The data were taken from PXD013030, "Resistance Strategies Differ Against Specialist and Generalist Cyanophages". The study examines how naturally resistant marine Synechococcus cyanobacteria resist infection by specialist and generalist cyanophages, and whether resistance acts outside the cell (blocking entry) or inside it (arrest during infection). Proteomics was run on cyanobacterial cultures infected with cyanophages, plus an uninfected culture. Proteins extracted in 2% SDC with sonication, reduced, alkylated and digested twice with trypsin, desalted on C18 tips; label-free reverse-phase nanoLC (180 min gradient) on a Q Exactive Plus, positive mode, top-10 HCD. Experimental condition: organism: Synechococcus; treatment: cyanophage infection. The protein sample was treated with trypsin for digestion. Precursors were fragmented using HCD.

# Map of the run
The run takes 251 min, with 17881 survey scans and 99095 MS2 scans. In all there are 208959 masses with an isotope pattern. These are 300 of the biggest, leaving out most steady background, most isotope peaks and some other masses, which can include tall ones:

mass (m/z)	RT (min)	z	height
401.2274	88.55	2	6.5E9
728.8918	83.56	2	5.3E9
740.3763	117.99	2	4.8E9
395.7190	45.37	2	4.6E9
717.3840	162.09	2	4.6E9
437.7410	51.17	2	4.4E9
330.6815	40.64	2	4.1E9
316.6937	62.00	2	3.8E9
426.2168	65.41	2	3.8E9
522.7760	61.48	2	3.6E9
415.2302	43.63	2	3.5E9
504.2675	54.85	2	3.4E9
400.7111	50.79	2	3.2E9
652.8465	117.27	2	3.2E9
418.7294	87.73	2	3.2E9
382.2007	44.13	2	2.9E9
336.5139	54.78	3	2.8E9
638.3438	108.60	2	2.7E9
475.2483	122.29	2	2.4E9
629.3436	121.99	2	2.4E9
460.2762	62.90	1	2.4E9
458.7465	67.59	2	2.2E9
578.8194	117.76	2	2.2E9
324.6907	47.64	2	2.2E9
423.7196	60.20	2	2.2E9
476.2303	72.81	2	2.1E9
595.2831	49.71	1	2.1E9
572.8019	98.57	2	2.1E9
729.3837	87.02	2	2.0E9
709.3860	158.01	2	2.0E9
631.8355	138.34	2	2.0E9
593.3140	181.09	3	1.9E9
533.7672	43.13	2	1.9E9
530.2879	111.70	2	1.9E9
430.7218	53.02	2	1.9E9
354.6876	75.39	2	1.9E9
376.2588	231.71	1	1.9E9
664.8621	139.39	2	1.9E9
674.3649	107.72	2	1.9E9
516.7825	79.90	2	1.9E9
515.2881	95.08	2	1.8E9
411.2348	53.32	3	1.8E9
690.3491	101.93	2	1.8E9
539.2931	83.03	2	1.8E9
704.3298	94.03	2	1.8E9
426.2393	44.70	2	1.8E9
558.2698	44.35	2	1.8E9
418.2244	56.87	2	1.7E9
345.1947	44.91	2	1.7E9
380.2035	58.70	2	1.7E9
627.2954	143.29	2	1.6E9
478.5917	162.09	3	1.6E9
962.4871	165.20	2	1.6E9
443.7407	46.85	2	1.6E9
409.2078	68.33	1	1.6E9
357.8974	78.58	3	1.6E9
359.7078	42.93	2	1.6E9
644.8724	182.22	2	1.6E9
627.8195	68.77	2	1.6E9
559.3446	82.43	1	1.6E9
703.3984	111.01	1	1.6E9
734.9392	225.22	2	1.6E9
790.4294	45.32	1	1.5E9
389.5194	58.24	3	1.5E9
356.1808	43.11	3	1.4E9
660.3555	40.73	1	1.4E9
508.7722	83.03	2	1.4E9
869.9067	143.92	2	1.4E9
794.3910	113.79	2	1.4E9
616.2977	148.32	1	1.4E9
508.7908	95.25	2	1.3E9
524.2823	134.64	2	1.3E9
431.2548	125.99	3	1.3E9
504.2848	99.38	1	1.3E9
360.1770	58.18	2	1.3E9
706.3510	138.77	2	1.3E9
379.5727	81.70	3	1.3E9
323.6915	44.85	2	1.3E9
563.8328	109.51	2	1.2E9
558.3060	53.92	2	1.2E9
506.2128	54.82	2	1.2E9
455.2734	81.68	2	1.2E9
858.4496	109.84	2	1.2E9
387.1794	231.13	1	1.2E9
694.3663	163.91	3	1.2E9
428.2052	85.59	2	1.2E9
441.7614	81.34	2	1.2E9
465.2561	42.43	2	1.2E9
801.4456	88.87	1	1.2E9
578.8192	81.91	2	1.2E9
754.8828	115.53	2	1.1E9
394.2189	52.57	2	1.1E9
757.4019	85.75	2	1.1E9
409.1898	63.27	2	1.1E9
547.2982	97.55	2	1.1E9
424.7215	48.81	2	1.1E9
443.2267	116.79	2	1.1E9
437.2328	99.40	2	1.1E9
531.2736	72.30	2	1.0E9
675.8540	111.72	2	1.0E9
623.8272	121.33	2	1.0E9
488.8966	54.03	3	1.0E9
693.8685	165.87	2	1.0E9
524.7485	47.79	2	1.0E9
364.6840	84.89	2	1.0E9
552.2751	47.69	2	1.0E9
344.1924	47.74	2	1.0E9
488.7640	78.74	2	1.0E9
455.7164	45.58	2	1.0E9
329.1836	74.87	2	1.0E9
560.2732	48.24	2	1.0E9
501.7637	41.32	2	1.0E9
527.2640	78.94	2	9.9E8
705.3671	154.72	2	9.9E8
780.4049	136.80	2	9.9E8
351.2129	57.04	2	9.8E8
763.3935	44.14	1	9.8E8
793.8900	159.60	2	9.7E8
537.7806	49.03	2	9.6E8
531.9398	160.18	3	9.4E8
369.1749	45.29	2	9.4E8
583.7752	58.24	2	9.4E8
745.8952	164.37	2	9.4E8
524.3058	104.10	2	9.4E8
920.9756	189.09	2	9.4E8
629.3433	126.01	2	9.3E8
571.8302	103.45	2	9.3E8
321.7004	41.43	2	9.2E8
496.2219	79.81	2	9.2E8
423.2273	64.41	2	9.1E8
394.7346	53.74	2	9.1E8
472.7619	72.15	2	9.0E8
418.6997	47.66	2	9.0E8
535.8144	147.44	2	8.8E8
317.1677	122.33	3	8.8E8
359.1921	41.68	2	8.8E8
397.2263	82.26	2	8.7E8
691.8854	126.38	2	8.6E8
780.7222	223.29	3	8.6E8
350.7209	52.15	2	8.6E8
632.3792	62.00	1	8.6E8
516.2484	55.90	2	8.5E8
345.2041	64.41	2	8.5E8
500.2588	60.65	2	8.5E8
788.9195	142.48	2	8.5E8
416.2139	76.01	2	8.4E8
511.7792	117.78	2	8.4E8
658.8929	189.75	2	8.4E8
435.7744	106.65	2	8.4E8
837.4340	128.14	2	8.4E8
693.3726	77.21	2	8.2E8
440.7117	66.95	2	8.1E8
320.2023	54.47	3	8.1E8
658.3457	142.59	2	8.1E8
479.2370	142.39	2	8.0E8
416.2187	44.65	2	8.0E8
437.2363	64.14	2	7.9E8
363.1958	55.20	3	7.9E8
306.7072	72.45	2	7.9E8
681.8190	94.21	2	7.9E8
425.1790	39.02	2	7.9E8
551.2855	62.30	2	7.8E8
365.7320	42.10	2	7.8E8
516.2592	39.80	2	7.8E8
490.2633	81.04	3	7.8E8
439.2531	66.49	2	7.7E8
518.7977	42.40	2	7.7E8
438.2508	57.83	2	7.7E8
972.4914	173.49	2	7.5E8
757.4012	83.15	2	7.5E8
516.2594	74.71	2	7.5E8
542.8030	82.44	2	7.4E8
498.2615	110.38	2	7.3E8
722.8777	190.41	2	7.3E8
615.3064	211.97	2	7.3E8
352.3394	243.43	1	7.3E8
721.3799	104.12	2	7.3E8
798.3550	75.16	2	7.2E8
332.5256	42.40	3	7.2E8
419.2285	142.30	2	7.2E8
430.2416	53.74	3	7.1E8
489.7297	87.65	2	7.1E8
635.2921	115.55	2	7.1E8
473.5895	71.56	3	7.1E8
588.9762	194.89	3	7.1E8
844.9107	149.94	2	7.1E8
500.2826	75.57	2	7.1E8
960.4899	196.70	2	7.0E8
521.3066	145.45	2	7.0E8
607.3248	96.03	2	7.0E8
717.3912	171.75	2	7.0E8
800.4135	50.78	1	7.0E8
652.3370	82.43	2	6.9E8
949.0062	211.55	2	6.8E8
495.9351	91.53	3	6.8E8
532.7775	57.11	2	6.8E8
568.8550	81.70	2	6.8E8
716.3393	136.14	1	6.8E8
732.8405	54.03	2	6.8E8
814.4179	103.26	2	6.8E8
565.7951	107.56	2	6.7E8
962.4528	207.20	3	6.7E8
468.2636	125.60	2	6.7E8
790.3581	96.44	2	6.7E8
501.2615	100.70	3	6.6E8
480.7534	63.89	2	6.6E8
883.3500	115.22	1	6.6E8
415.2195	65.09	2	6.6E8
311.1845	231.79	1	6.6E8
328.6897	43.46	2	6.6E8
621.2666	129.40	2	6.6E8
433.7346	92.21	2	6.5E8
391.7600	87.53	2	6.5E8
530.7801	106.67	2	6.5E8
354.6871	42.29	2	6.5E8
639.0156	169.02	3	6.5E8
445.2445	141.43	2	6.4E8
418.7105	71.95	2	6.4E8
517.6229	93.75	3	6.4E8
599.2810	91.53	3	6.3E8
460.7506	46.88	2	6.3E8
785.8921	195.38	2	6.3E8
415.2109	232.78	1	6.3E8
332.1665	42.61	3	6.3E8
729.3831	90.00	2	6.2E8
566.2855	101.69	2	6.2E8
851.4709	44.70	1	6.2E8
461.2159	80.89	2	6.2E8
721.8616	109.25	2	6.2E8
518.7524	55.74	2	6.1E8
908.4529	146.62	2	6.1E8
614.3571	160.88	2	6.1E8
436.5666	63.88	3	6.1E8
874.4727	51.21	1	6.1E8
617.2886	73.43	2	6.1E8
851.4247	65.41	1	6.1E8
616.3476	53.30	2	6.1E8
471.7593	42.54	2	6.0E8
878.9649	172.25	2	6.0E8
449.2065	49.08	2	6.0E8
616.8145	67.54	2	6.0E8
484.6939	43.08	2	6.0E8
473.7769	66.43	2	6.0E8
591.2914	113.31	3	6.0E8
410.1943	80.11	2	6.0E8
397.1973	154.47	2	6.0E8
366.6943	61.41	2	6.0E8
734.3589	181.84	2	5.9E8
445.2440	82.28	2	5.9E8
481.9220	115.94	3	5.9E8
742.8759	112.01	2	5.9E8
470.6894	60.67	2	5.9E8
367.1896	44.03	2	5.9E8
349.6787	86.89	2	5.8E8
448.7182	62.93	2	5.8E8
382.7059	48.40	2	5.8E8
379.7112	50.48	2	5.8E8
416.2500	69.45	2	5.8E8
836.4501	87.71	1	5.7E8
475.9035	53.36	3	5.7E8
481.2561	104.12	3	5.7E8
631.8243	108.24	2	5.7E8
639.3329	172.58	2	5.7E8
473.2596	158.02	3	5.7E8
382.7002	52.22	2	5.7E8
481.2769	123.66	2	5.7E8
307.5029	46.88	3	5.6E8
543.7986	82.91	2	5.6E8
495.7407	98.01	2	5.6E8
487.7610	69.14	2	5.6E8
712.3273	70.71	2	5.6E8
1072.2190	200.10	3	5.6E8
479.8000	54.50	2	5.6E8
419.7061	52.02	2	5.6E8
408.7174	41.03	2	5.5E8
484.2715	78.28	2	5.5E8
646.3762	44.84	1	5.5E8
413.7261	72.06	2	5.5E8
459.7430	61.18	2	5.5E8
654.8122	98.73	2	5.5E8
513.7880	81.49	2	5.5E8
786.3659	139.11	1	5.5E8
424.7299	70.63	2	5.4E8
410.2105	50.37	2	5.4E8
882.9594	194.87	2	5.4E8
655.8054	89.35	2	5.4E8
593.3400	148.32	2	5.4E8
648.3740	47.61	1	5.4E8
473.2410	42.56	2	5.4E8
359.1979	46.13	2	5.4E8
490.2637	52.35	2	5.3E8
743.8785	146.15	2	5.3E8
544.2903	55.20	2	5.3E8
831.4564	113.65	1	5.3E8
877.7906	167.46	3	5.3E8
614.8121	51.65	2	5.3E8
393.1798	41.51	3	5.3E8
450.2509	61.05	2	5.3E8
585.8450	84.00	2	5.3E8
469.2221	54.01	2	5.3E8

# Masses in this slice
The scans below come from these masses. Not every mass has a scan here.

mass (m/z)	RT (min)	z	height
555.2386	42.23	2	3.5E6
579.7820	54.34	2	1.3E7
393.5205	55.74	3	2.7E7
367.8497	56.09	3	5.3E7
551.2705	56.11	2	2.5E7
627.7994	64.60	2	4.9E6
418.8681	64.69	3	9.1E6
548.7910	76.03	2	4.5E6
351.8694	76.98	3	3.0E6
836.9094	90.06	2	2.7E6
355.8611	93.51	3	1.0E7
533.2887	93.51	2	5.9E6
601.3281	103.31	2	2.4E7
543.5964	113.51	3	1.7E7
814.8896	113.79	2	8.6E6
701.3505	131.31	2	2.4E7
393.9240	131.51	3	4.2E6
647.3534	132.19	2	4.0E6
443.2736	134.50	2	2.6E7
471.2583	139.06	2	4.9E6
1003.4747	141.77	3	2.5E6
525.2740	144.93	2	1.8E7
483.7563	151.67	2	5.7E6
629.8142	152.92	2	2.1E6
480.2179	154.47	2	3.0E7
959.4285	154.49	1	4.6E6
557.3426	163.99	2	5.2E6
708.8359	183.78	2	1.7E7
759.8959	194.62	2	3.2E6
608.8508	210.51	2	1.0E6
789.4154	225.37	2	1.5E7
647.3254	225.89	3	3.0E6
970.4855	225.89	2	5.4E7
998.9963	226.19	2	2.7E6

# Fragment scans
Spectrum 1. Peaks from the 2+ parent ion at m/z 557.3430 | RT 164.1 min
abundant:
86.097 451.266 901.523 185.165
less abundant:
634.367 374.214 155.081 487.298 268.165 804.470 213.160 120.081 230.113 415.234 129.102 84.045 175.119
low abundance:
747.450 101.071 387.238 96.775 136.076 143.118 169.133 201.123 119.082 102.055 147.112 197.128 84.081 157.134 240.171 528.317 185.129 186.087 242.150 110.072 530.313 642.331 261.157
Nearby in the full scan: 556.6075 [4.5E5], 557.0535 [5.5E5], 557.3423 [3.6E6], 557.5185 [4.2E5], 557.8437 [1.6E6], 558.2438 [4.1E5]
Annotated peaks:
ion	m/z
y1 +R	175.12
y4 +GAA	374.21
y5 +I	487.30
y6 +F	634.37
y7 +L	747.45
y8 +G	804.47
y9 +P	901.52
y9(2+)	451.27
b2 +IV	213.16
a2	185.17
int PG	155.08
int VP-28	169.13
int VP	197.13
int IGA	242.15
int LF	261.16
int PGL	268.17
int PGLF	415.23
int PGLFI	528.32
immonium L/I	86.10
immonium F	120.08
Putative IDs:
#1 IVPGLFIGAAR | 99%

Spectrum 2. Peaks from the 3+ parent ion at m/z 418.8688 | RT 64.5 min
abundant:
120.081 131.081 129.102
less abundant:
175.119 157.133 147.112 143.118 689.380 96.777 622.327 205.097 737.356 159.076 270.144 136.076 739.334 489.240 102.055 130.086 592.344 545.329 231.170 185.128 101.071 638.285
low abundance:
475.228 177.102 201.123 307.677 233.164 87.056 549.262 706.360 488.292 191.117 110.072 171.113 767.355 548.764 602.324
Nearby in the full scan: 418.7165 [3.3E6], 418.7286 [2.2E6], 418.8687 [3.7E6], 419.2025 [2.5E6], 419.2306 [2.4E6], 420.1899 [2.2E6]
Annotated peaks:
ion	m/z
y1 +K	147.11
y4 +ANR	488.29
y6 +SM	706.36
y9(2+) +GGE	475.23
y10(2+) +F	548.76
b2 +SA	159.08
y1-18	129.10
y1-17	130.09
a2	131.08
immonium N	87.06
immonium E	102.06
immonium F	120.08
y10(2+) M+1	549.26
Putative IDs:
#1 SAFGGESMANRK | 90%

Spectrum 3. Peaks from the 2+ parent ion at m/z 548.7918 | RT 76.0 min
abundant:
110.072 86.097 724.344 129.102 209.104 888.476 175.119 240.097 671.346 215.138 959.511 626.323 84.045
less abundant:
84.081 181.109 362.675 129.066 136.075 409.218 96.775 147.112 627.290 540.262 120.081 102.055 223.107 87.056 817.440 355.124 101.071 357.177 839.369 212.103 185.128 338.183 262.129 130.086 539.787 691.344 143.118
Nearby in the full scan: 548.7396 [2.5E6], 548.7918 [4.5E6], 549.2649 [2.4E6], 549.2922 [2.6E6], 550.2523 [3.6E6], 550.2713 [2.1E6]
Annotated peaks:
ion	m/z
y1 +R	175.12
y7	817.44
y7(2+)	409.22
y8 +A	888.48
y9 +A	959.51
b2 +HA	209.10
b3-18	262.13
a2	181.11
p-18(2+)	539.79
immonium E-18	84.05
immonium L/I	86.10
immonium E	102.06
immonium H	110.07
Putative IDs:
#1 HAAGELETLR | 75%

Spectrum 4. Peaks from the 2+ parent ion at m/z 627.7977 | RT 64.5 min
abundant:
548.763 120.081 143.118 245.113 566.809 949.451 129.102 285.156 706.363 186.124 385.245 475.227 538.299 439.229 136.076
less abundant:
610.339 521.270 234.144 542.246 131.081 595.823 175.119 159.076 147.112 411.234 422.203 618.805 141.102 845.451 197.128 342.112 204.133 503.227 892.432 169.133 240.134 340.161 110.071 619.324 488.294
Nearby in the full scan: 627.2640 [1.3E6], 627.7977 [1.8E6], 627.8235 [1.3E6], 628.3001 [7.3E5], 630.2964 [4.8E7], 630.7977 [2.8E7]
The same neutral mass as scan 2, in a different charge state and at about the same time. The peaks in common include scan 2's b2, y1, y4, y6, y9(2+) and y10(2+).
Annotated peaks:
ion	m/z
y1 +K	147.11
y4 +ANR	488.29
y6 +SM	706.36
y8 +GE	892.43
y9 +G	949.45
y9(2+)	475.23
y10(2+) +F	548.76
b2 +SA	159.08
y1-18	129.10
a2	131.08
immonium F	120.08
Putative IDs:
#1 SAFGGESMANRK | 99%

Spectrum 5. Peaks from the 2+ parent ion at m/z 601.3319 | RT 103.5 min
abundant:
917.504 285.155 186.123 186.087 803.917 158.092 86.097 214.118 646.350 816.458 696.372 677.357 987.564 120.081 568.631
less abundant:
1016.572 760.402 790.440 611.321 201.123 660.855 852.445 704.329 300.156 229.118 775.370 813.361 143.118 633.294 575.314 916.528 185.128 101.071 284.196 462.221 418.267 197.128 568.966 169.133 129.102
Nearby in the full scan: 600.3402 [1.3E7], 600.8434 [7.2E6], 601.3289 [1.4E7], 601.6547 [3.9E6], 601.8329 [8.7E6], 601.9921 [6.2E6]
Annotated peaks:
ion	m/z
y6	575.31
y7 +A	646.35
y9 +GI	816.46
y10 +T	917.50
y11 +V	1016.57
b2 +NA	186.09
b3 +V	285.16
y1-18	129.10
a2	158.09
immonium L/I	86.10
Putative IDs:
#1 NAVTGIALGGSNK | 90%

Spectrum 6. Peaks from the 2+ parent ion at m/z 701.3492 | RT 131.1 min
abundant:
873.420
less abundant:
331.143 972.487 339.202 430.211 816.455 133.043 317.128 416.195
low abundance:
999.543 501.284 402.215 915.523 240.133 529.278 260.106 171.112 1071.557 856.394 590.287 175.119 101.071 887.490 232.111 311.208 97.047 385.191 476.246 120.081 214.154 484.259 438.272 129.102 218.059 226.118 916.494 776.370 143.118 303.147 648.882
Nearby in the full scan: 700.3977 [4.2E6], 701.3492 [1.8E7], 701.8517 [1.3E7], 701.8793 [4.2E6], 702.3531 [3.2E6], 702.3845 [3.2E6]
Annotated peaks:
ion	m/z
y5	476.25
y6 +N	590.29
y7 +W	776.37
y8 +P	873.42
y9 +V	972.49
y10 +V	1071.56
b2 +LG	171.11
b3 +C(+57.02)	331.14
b4 +V	430.21
b5 +V	529.28
y1-18	129.10
y8-17	856.39
a2	143.12
a3	303.15
a4	402.22
a5	501.28
int GC(+57.02)	218.06
int C(+57.02)V-28	232.11
int C(+57.02)V	260.11
int GC(+57.02)V	317.13
int GC(+57.02)VV	416.20
immonium C(cam)	133.04
Putative IDs:
#1 LGC(+57.02)VVPWNSGANK | 99%

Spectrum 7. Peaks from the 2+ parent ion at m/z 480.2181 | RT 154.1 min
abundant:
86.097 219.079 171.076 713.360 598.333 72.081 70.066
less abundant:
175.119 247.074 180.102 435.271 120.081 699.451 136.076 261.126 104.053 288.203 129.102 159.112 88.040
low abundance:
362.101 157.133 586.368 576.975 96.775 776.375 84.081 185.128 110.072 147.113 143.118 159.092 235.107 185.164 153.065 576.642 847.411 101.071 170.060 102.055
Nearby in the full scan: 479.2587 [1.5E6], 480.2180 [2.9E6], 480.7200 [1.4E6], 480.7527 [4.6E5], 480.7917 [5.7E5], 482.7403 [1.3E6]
Annotated peaks:
ion	m/z
y1 +R	175.12
y2 +L	288.20
y3 +F	435.27
y4 +Y	598.33
y5 +D	713.36
b2 +DM	247.07
b3 +D	362.10
a1	88.04
a2	219.08
immonium L/I	86.10
immonium M	104.05
immonium F	120.08
immonium Y	136.08
Putative IDs:
#1 DMDYFLR | 99%

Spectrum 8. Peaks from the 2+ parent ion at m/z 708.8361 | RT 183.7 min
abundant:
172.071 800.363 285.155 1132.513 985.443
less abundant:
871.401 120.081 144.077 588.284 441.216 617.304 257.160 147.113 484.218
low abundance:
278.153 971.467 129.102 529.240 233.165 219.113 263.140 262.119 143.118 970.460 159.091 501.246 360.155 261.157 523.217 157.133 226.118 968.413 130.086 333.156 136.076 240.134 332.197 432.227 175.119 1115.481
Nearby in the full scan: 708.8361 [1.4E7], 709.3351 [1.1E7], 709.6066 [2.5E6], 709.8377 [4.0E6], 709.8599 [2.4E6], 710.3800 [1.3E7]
Annotated peaks:
ion	m/z
y1 +K	147.11
y2 +M	278.15
y3 +Y	441.22
y4 +F	588.28
y6 +PD	800.36
y7 +A	871.40
y8 +N	985.44
y9 +F	1132.51
b2 +(+57.02)-GG	172.07
b3 +L	285.16
b4 +F	432.23
b6 +NA	617.30
y1-18	129.10
y1-17	130.09
y8-17	968.41
y8-18(2+)	484.22
y9-17	1115.48
b5-17	529.24
a2	144.08
a3	257.16
int LF-28	233.17
int LF	261.16
int FN	262.12
int FNA	333.16
int PDF	360.16
int PDFY	523.22
immonium F	120.08
immonium Y	136.08
Putative IDs:
#1 (+57.02)-GGLFNAPDFYMK | 70%

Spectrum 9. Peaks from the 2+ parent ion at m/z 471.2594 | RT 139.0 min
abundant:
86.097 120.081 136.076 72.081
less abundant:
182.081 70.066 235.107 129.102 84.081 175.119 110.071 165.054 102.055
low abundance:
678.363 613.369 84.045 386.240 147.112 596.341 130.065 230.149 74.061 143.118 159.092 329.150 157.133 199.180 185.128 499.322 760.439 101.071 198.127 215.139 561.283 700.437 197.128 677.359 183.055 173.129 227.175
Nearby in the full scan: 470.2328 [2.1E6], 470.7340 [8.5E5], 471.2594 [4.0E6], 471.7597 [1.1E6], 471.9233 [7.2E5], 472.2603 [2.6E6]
Annotated peaks:
ion	m/z
y1 +Y	182.08
y2 +F	329.15
b4	386.24
b5 +L	499.32
b6 +N	613.37
b7 +F	760.44
b6-17	596.34
immonium V	72.08
immonium T	74.06
immonium K-17	84.08
immonium L/I	86.10
immonium F	120.08
immonium Y	136.08
Putative IDs:
#1 KGTVLNFY | 70%

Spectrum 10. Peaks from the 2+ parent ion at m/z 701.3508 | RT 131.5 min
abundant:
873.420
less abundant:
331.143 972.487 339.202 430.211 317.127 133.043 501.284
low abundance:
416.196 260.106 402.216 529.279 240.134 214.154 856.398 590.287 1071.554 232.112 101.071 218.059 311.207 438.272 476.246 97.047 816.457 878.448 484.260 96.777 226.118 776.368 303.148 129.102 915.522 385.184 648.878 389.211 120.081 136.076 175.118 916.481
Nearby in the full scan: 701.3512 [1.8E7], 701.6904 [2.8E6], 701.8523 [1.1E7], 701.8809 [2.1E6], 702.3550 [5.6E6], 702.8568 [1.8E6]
The same precursor as scan 6 and at about the same time. Shared peaks include that scan's b4, b5, y5, y6, y7, y8, y9 and y10.
Annotated peaks:
ion	m/z
y4	389.21
y5 +S	476.25
y6 +N	590.29
y7 +W	776.37
y8 +P	873.42
y9 +V	972.49
y10 +V	1071.55
b3 +LGC(+57.02)	331.14
b4 +V	430.21
b5 +V	529.28
y1-18	129.10
y8-17	856.40
a3	303.15
a4	402.22
a5	501.28
int GC(+57.02)	218.06
int C(+57.02)V-28	232.11
int C(+57.02)V	260.11
int GC(+57.02)V	317.13
int GC(+57.02)VV	416.20
immonium C(cam)	133.04
Putative IDs:
#1 LGC(+57.02)VVPWNSGANK | 99%

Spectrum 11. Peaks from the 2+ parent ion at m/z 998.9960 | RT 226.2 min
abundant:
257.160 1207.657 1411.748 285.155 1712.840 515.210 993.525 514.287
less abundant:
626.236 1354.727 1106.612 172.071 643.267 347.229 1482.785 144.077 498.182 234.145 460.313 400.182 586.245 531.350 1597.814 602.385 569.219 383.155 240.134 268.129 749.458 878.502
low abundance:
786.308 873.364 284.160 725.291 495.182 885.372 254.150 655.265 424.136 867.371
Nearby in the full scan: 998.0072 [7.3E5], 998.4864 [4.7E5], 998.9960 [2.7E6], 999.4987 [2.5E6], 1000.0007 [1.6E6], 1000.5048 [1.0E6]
Annotated peaks: nothing assigned
Putative IDs: unassigned

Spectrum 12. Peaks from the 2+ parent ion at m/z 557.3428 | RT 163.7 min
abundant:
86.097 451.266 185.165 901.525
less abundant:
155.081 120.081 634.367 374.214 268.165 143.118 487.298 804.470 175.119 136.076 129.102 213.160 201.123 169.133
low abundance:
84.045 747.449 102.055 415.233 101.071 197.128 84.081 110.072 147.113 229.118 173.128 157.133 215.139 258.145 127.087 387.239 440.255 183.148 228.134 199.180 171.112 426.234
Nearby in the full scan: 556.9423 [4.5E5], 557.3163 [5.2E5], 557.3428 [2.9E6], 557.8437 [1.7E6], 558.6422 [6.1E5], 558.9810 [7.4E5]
Same precursor as scan 1 and at about the same time. Recurring here: that scan's y1, y4, y5, y6, y7, y8, y9 and y9(2+).
Annotated peaks:
ion	m/z
y1 +R	175.12
y4 +GAA	374.21
y5 +I	487.30
y6 +F	634.37
y7 +L	747.45
y8 +G	804.47
y9 +P	901.53
y9(2+)	451.27
b2 +IV	213.16
a2	185.17
int PG-28	127.09
int GL-28	143.12
int PG	155.08
int VP-28	169.13
int GL	171.11
int VP	197.13
int PGL	268.17
int PGLF	415.23
immonium L/I	86.10
immonium F	120.08
Putative IDs:
#1 IVPGLFIGAAR | 99%

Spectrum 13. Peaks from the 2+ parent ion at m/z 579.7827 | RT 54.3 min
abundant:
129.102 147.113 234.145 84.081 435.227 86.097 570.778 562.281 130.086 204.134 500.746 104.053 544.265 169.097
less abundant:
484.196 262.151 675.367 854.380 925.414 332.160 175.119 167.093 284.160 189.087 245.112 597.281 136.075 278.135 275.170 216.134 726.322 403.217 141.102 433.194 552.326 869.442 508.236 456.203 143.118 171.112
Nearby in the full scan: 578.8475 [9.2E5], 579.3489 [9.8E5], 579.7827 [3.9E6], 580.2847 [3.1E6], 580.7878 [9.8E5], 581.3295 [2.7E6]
Annotated peaks:
ion	m/z
y1 +K	147.11
y2 +S	234.15
y6	562.28
y7 +L	675.37
y8 +H(+57.02)	869.44
y8(2+)	435.23
y9(2+) +M	500.75
y10(2+) +S	544.27
b4	484.20
b5 +L	597.28
b6 +E	726.32
b8 +AG	854.38
b9 +A	925.41
y1-18	129.10
y1-17	130.09
y2-18	216.13
a4	456.20
p-18(2+)	570.78
immonium K-17	84.08
immonium L/I	86.10
immonium M	104.05
Putative IDs:
#1 ASMH(+57.02)LEAGASK | 75%

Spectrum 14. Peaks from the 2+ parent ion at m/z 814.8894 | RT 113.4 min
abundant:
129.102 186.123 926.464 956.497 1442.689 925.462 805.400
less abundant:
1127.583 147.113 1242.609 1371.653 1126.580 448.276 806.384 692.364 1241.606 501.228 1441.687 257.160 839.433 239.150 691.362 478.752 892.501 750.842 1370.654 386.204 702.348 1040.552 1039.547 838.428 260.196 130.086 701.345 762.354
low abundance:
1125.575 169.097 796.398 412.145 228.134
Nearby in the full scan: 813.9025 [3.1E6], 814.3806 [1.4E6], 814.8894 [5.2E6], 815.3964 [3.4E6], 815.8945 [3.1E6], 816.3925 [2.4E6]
Annotated peaks:
ion	m/z
y1 +K	147.11
y14(2+)	750.84
y1-18	129.10
y1-17	130.09
p-17(2+)	806.38
Putative IDs:
#1 KPGTC(+57.02)SVNGFFGTEK | 60%

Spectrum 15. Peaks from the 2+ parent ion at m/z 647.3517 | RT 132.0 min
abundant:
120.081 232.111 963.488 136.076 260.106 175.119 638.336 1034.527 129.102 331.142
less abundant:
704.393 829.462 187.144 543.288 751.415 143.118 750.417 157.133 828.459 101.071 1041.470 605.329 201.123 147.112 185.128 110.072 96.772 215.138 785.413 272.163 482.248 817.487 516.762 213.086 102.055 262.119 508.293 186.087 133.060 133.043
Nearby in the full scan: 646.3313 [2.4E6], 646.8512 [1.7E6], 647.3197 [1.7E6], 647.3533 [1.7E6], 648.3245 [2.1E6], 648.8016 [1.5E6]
Annotated peaks:
ion	m/z
y1 +R	175.12
y4 +GYI	508.29
y6 +LE	750.42
b5	543.29
b7 +LE	785.41
p-17(2+)	638.34
int IGT	272.16
immonium E	102.06
immonium Y	136.08
y6 M+1	751.42
Putative IDs:
#1 RIGTDLEGYIR selected as M+1 | 40%

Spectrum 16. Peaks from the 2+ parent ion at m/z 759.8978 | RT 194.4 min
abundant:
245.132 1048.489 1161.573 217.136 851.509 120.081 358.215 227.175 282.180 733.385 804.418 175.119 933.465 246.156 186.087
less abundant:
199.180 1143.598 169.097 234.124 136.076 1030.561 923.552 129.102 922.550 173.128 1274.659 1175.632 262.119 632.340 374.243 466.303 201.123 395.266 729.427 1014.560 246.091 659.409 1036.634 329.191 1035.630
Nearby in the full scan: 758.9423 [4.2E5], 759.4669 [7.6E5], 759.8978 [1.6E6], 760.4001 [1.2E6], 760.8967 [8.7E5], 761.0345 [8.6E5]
Annotated peaks:
ion	m/z
y1 +R	175.12
y2 +A	246.16
y6	632.34
y7 +T	733.39
y8 +A	804.42
y9 +E	933.47
y10 +D	1048.49
y11 +L	1161.57
y12 +I	1274.66
b2 +ML	245.13
b3 +I	358.22
a2	217.14
int LI-28	199.18
int LI	227.18
Putative IDs:
#1 MLILDEATSALDAR | 99%

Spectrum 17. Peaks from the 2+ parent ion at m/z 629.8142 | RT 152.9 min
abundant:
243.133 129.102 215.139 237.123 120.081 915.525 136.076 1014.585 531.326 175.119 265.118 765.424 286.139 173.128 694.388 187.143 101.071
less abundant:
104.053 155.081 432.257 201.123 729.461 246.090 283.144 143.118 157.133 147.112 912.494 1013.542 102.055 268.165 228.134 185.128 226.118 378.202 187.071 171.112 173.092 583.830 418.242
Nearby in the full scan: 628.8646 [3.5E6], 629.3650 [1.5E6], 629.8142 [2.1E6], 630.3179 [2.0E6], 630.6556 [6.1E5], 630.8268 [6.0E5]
Annotated peaks:
ion	m/z
y1 +R	175.12
y4 +GSV	418.24
y5 +I	531.33
y6 +Y	694.39
y7 +A	765.42
y8 +F	912.49
y9 +T	1013.54
b2 +MN	246.09
immonium M	104.05
immonium F	120.08
immonium Y	136.08
Putative IDs:
#1 MNTFAYIGSVR | 99%

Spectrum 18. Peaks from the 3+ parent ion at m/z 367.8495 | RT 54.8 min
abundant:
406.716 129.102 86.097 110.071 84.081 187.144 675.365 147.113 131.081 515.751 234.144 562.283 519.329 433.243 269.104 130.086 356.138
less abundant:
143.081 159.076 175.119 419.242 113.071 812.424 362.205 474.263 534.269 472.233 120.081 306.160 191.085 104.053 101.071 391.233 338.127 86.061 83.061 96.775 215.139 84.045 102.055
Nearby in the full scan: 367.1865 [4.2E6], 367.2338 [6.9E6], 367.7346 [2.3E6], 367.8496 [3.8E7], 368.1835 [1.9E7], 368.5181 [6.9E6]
Annotated peaks:
ion	m/z
y1 +K	147.11
y2 +S	234.14
y4 +GA	362.21
y5 +A	433.24
y6 +E	562.28
y7 +L	675.37
y8 +H	812.42
y8(2+)	406.72
y9(2+) +M	472.23
y10(2+) +S	515.75
b2 +AS	159.08
y1-18	129.10
y1-17	130.09
a2	131.08
int MH	269.10
int SMH-18	338.13
int SMH	356.14
immonium E-18	84.05
immonium K-17	84.08
immonium L/I	86.10
immonium E	102.06
immonium M	104.05
immonium H	110.07
Putative IDs:
#1 ASMHLEAGASK | 99%

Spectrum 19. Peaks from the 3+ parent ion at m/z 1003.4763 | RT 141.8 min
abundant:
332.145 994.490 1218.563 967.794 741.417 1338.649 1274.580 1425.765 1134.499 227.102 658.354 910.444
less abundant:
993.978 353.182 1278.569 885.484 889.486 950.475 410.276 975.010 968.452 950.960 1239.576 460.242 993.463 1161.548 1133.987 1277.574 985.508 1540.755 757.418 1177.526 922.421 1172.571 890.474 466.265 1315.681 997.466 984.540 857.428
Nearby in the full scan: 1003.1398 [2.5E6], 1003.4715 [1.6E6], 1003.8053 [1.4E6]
Annotated peaks:
ion	m/z
y3 +PES	332.15
y4 +K	460.24
y7 +PLA	741.42
y26(3+)	910.44
b8	922.42
b9 +A	993.46
b12 +GPA	1218.56
b21(2+)	1133.99
b24(2+) +PLA	1274.58
b25(2+) +K	1338.65
p-17(3+)	997.47
int PLAK	410.28
Putative IDs:
#1 YDSGELKEAGPAGC(+57.02)DSDKC(+57.02)LLPLAKPES selected as M+1 | 60%

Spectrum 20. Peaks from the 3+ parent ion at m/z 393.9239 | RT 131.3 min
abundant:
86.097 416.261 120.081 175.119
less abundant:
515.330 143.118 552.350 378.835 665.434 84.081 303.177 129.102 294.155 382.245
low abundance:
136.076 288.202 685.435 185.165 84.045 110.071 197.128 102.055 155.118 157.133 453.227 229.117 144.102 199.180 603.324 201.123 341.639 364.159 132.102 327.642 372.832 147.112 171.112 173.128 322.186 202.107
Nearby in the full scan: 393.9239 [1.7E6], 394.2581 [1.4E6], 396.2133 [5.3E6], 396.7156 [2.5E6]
Annotated peaks:
ion	m/z
y1 +R	175.12
y2 +Q	303.18
y3 +L	416.26
y4 +V	515.33
y6 +GL	685.44
b4	382.25
b6 +IG	552.35
b7 +L	665.43
int IG-28	143.12
int IG	171.11
int PV	197.13
immonium Q-17	84.05
immonium K-17	84.08
immonium L/I	86.10
Putative IDs:
#1 KGPVIGLVLQR | 99%

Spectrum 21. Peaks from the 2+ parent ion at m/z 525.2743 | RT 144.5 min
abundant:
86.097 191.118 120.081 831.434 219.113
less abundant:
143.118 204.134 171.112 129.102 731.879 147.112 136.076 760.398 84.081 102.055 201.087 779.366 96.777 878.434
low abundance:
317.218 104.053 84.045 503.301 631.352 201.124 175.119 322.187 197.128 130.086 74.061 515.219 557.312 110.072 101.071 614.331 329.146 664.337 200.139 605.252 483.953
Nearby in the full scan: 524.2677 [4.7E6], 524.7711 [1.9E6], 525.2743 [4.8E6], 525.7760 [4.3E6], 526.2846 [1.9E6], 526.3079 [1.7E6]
Annotated peaks:
ion	m/z
y1 +K	147.11
y2 +G	204.13
y3 +L	317.22
y4 +W	503.30
y5 +Q	631.35
y6 +E	760.40
y7 +A	831.43
b2 +AF	219.11
y1-18	129.10
y1-17	130.09
y5-17	614.33
a2	191.12
int LG-28	143.12
int LG	171.11
int AE	201.09
int AEQ	329.15
immonium E-18	84.05
immonium K-17	84.08
immonium L/I	86.10
immonium Q	101.07
immonium E	102.06
immonium F	120.08
Putative IDs:
#1 AFAEQWLGK | 99%

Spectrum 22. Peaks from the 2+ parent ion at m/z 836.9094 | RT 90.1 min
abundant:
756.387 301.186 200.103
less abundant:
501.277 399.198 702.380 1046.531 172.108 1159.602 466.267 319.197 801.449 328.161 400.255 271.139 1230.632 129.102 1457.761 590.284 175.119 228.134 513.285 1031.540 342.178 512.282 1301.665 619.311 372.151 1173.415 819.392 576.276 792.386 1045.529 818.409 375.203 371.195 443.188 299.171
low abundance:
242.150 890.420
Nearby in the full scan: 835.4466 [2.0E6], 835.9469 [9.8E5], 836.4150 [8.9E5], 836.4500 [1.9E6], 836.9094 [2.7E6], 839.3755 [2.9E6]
Annotated peaks: nothing assigned
Putative IDs: not identified

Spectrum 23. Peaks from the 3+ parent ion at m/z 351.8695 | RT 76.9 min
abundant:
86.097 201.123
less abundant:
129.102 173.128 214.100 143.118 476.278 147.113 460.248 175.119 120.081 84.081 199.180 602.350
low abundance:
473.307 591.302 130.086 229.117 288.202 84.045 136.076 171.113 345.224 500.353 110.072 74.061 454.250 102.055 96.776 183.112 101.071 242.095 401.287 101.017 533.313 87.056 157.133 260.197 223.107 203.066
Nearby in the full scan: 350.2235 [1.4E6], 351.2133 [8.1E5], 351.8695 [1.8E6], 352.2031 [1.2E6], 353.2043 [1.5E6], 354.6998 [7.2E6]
Annotated peaks:
ion	m/z
y1 +K	147.11
y1(2+)	74.06
y2 +I	260.20
b2 +SL	201.12
b8(2+)	454.25
y1-18	129.10
y1-17	130.09
b2-18	183.11
a2	173.13
int VE	229.12
immonium E-18	84.05
immonium K-17	84.08
immonium L/I	86.10
immonium E	102.06
immonium H	110.07
Putative IDs:
#1 SLVEHEVIK | 30%

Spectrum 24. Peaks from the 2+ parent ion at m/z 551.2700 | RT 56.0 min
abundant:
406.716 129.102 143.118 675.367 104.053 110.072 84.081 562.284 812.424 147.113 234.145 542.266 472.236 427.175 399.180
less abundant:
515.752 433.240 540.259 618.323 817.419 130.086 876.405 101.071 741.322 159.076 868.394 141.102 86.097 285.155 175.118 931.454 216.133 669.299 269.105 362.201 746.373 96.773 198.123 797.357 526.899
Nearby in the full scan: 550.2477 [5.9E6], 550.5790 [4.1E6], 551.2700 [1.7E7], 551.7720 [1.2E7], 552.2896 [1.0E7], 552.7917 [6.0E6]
Same neutral mass as scan 18, at another charge. The peaks in common include scan 18's y4, y5, y6, y7, y8, y8(2+), y9(2+) and y10(2+).
Annotated peaks:
ion	m/z
y1 +K	147.11
y2 +S	234.15
y4 +GA	362.20
y5 +A	433.24
y6 +E	562.28
y7 +L	675.37
y8 +H	812.42
y8(2+)	406.72
y9(2+) +M	472.24
y10(2+) +S	515.75
b2 +AS	159.08
b4 +MH	427.18
b5 +L	540.26
b6 +E	669.30
b8 +AG	797.36
b8(2+)	399.18
b9 +A	868.39
y1-18	129.10
y1-17	130.09
y2-18	216.13
p-18(2+)	542.27
int MH	269.11
immonium K-17	84.08
immonium L/I	86.10
immonium M	104.05
immonium H	110.07
Putative IDs:
#1 ASMHLEAGASK | 99%

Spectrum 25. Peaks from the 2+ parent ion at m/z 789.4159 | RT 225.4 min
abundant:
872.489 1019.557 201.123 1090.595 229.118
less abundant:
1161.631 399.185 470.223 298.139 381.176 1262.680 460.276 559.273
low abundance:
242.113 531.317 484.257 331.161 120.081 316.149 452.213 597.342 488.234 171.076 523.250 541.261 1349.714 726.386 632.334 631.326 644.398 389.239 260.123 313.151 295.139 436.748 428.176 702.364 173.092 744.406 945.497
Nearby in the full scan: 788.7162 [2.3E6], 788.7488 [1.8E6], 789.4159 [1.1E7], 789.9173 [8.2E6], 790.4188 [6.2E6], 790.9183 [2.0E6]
Annotated peaks:
ion	m/z
y3 +LEK	389.24
y4 +A	460.28
y5 +A	531.32
y6 +L	644.40
y8 +PM	872.49
y8(2+)	436.75
y9 +F	1019.56
y10 +A	1090.60
y11 +A	1161.63
y12 +T	1262.68
y13 +S	1349.71
b2 +DL	229.12
b3 +S	316.15
b5 +TA	488.23
b6 +A	559.27
b3-18	298.14
b4-18	399.19
b5-18	470.22
b6-18	541.26
a2	201.12
int TA	173.09
int STA-18	242.11
int STA	260.12
int STAA	331.16
int PMLAA	484.26
int PMLAAL	597.34
immonium F	120.08
Putative IDs:
#1 DLSTAAFPMLAALEK | 99%

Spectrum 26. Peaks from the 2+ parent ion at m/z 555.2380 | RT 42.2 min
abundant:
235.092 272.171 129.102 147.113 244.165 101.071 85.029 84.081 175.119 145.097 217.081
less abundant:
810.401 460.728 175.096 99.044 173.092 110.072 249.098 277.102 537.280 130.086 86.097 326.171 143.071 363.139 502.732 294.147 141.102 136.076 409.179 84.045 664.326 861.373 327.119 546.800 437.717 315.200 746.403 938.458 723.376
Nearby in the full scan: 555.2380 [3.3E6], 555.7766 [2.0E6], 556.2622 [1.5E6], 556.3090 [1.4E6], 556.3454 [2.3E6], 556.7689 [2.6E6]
Annotated peaks:
ion	m/z
y1 +R	175.12
y7	861.37
b2 +(-17.03)-QH	249.10
b3 +N	363.14
a1	84.05
immonium Q	101.07
immonium H	110.07
Putative IDs:
#1 (-17.03)-QHNAEDQER | 85%

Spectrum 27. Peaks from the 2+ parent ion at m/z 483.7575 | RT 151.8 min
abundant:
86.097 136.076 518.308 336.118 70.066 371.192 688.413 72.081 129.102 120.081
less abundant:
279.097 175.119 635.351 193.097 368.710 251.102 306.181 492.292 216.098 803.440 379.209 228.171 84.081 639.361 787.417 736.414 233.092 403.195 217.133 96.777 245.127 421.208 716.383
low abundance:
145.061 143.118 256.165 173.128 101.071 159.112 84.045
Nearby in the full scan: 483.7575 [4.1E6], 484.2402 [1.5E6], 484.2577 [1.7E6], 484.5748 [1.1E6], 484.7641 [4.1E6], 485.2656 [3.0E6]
Annotated peaks:
ion	m/z
y1 +R	175.12
y4 +PFV	518.31
y6 +GL	688.41
y7 +D	803.44
b2 +YD	279.10
b3 +G	336.12
a2	251.10
int PF-28	217.13
int PF	245.13
immonium P	70.07
immonium V	72.08
immonium L/I	86.10
immonium F	120.08
immonium Y	136.08
Putative IDs:
#1 YDGLPFVR | 98%

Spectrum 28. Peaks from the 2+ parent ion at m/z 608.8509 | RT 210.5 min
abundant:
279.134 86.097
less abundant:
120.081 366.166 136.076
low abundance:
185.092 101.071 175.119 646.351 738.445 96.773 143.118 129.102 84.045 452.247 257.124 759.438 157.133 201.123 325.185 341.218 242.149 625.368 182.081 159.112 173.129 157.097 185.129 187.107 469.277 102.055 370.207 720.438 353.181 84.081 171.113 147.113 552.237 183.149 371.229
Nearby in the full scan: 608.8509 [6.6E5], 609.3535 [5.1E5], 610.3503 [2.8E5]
Annotated peaks:
ion	m/z
y1 +Y	182.08
y2 +P	279.13
y3 +S	366.17
b3 +QGA	257.12
b4 +L	370.21
b5 +V	469.28
b7 +VG	625.37
b8 +L	738.45
b4-17	353.18
b5-17	452.25
b8-18	720.44
a1	101.07
int VG-28	129.10
int GL-28	143.12
int VG	157.10
int AL-28	157.13
int GL	171.11
int LS-28	173.13
int SP	185.09
int AL	185.13
int LS	201.12
int GAL	242.15
int GALV	341.22
int GLLS	371.23
immonium Q-17	84.05
immonium L/I	86.10
immonium Y	136.08
Putative IDs:
#1 QGALVVGLLSPY | 99%

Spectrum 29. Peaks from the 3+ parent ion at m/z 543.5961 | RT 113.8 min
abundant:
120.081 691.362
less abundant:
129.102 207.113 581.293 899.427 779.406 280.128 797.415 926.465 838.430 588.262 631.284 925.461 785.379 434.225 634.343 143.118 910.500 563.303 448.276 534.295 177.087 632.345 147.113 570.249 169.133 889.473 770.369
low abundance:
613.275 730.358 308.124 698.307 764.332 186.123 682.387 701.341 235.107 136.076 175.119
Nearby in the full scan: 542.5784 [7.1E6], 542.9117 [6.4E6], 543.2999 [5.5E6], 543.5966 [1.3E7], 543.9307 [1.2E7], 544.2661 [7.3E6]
Annotated peaks:
ion	m/z
y1 +K	147.11
y4 +GTE	434.23
y5 +F	581.29
y7 +GF	785.38
y8 +N	899.43
b6	631.28
b7 +V	730.36
y1-18	129.10
b6-18	613.28
immonium F	120.08
Putative IDs:
#1 KPGTC(+57.02)SVNGFFGTEK | 90%

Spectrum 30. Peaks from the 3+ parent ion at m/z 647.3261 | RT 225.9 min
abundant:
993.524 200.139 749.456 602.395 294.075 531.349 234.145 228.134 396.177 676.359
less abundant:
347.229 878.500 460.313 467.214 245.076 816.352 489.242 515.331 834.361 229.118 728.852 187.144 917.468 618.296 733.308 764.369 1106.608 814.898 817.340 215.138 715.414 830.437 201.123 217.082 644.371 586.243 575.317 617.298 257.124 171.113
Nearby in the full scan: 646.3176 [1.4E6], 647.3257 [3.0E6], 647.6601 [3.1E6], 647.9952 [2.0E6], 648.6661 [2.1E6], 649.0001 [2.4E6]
Annotated peaks:
ion	m/z
y2 +SK	234.15
y3 +L	347.23
y4 +L	460.31
y5 +A	531.35
y7 +FA	749.46
y8 +E	878.50
y9 +D	993.52
y10 +I	1106.61
b2 +NL	228.13
b6	586.24
b7 +F	733.31
b8 +T	834.36
b8-18	816.35
b8-17	817.34
a2	200.14
int TI-28	187.14
int LS	201.12
int TI	215.14
int DE-28	217.08
int LD	229.12
int DE	245.08
Putative IDs:
#1 NLDDAGFTIDEFAALLSK | 99%

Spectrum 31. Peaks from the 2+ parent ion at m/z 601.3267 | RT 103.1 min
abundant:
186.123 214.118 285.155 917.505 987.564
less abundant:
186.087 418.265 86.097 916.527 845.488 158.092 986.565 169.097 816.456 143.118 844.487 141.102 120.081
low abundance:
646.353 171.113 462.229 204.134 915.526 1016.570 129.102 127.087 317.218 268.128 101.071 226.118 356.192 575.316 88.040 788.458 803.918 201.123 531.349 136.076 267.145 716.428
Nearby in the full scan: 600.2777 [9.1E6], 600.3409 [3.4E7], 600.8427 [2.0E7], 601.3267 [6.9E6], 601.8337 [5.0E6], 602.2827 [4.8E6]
Same precursor as scan 5 and at about the same time. Shared peaks include scan 5's b2, b3, y6, y7, y9, y10 and y11.
Annotated peaks:
ion	m/z
y5	462.23
y6 +L	575.32
y7 +A	646.35
y9 +GI	816.46
y10 +T	917.51
y11 +V	1016.57
b2 +NA	186.09
b3 +V	285.16
y1-18	129.10
b3-18	267.15
b3-17	268.13
a2	158.09
immonium L/I	86.10
Putative IDs:
#1 NAVTGIALGGSNK | 90%

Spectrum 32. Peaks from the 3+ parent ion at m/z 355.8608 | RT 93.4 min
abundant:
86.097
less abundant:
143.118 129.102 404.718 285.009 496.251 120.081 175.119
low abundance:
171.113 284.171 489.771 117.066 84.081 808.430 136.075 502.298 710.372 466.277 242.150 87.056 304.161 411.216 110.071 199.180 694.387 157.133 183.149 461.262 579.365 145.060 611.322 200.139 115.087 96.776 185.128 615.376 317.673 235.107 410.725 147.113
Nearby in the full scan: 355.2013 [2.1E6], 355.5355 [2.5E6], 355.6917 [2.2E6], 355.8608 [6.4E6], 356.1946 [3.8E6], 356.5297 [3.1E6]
Annotated peaks:
ion	m/z
y1 +R	175.12
y3 +YK	466.28
y4 +L	579.37
y5 +D	694.39
y6 +N	808.43
y6(2+)	404.72
y7(2+) +L	461.26
y8(2+) +G	489.77
b2 +SG	145.06
a2	117.07
int GL-28	143.12
int GL	171.11
immonium K-17	84.08
immonium L/I	86.10
immonium N	87.06
immonium Y	136.08
Putative IDs:
#1 SGLNDLYKR | 99%

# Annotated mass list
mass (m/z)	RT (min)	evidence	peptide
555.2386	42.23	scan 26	(-17.03)-QHNAEDQER
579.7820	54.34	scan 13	ASMH(+57.02)LEAGASK (uncertain)
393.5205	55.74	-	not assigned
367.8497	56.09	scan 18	ASMHLEAGASK
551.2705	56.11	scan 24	ASMHLEAGASK
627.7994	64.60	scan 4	SAFGGESMANRK
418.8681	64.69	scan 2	SAFGGESMANRK
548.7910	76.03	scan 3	HAAGELETLR (uncertain)
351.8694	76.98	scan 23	SLVEHEVIK (only a guess)
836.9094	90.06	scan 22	not assigned
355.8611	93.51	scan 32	SGLNDLYKR
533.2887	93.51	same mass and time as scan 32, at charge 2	SGLNDLYKR
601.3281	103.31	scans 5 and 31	NAVTGIALGGSNK
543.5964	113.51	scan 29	KPGTC(+57.02)SVNGFFGTEK
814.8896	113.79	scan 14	KPGTC(+57.02)SVNGFFGTEK (uncertain)
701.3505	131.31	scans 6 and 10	LGC(+57.02)VVPWNSGANK
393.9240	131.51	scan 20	KGPVIGLVLQR
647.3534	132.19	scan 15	RIGTDLEGYIR selected as M+1 (only a guess)
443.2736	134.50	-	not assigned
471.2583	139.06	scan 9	KGTVLNFY (uncertain)
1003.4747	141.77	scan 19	YDSGELKEAGPAGC(+57.02)DSDKC(+57.02)LLPLAKPES selected as M+1 (uncertain)
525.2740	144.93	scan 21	AFAEQWLGK
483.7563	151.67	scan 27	YDGLPFVR
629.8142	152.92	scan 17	MNTFAYIGSVR
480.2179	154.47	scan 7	DMDYFLR
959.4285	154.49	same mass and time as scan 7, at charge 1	DMDYFLR
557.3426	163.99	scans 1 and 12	IVPGLFIGAAR
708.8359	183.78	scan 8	(+57.02)-GGLFNAPDFYMK (uncertain)
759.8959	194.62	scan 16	MLILDEATSALDAR
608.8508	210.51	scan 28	QGALVVGLLSPY
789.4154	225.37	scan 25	DLSTAAFPMLAALEK
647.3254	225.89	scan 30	NLDDAGFTIDEFAALLSK
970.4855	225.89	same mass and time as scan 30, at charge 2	NLDDAGFTIDEFAALLSK
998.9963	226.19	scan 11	not assigned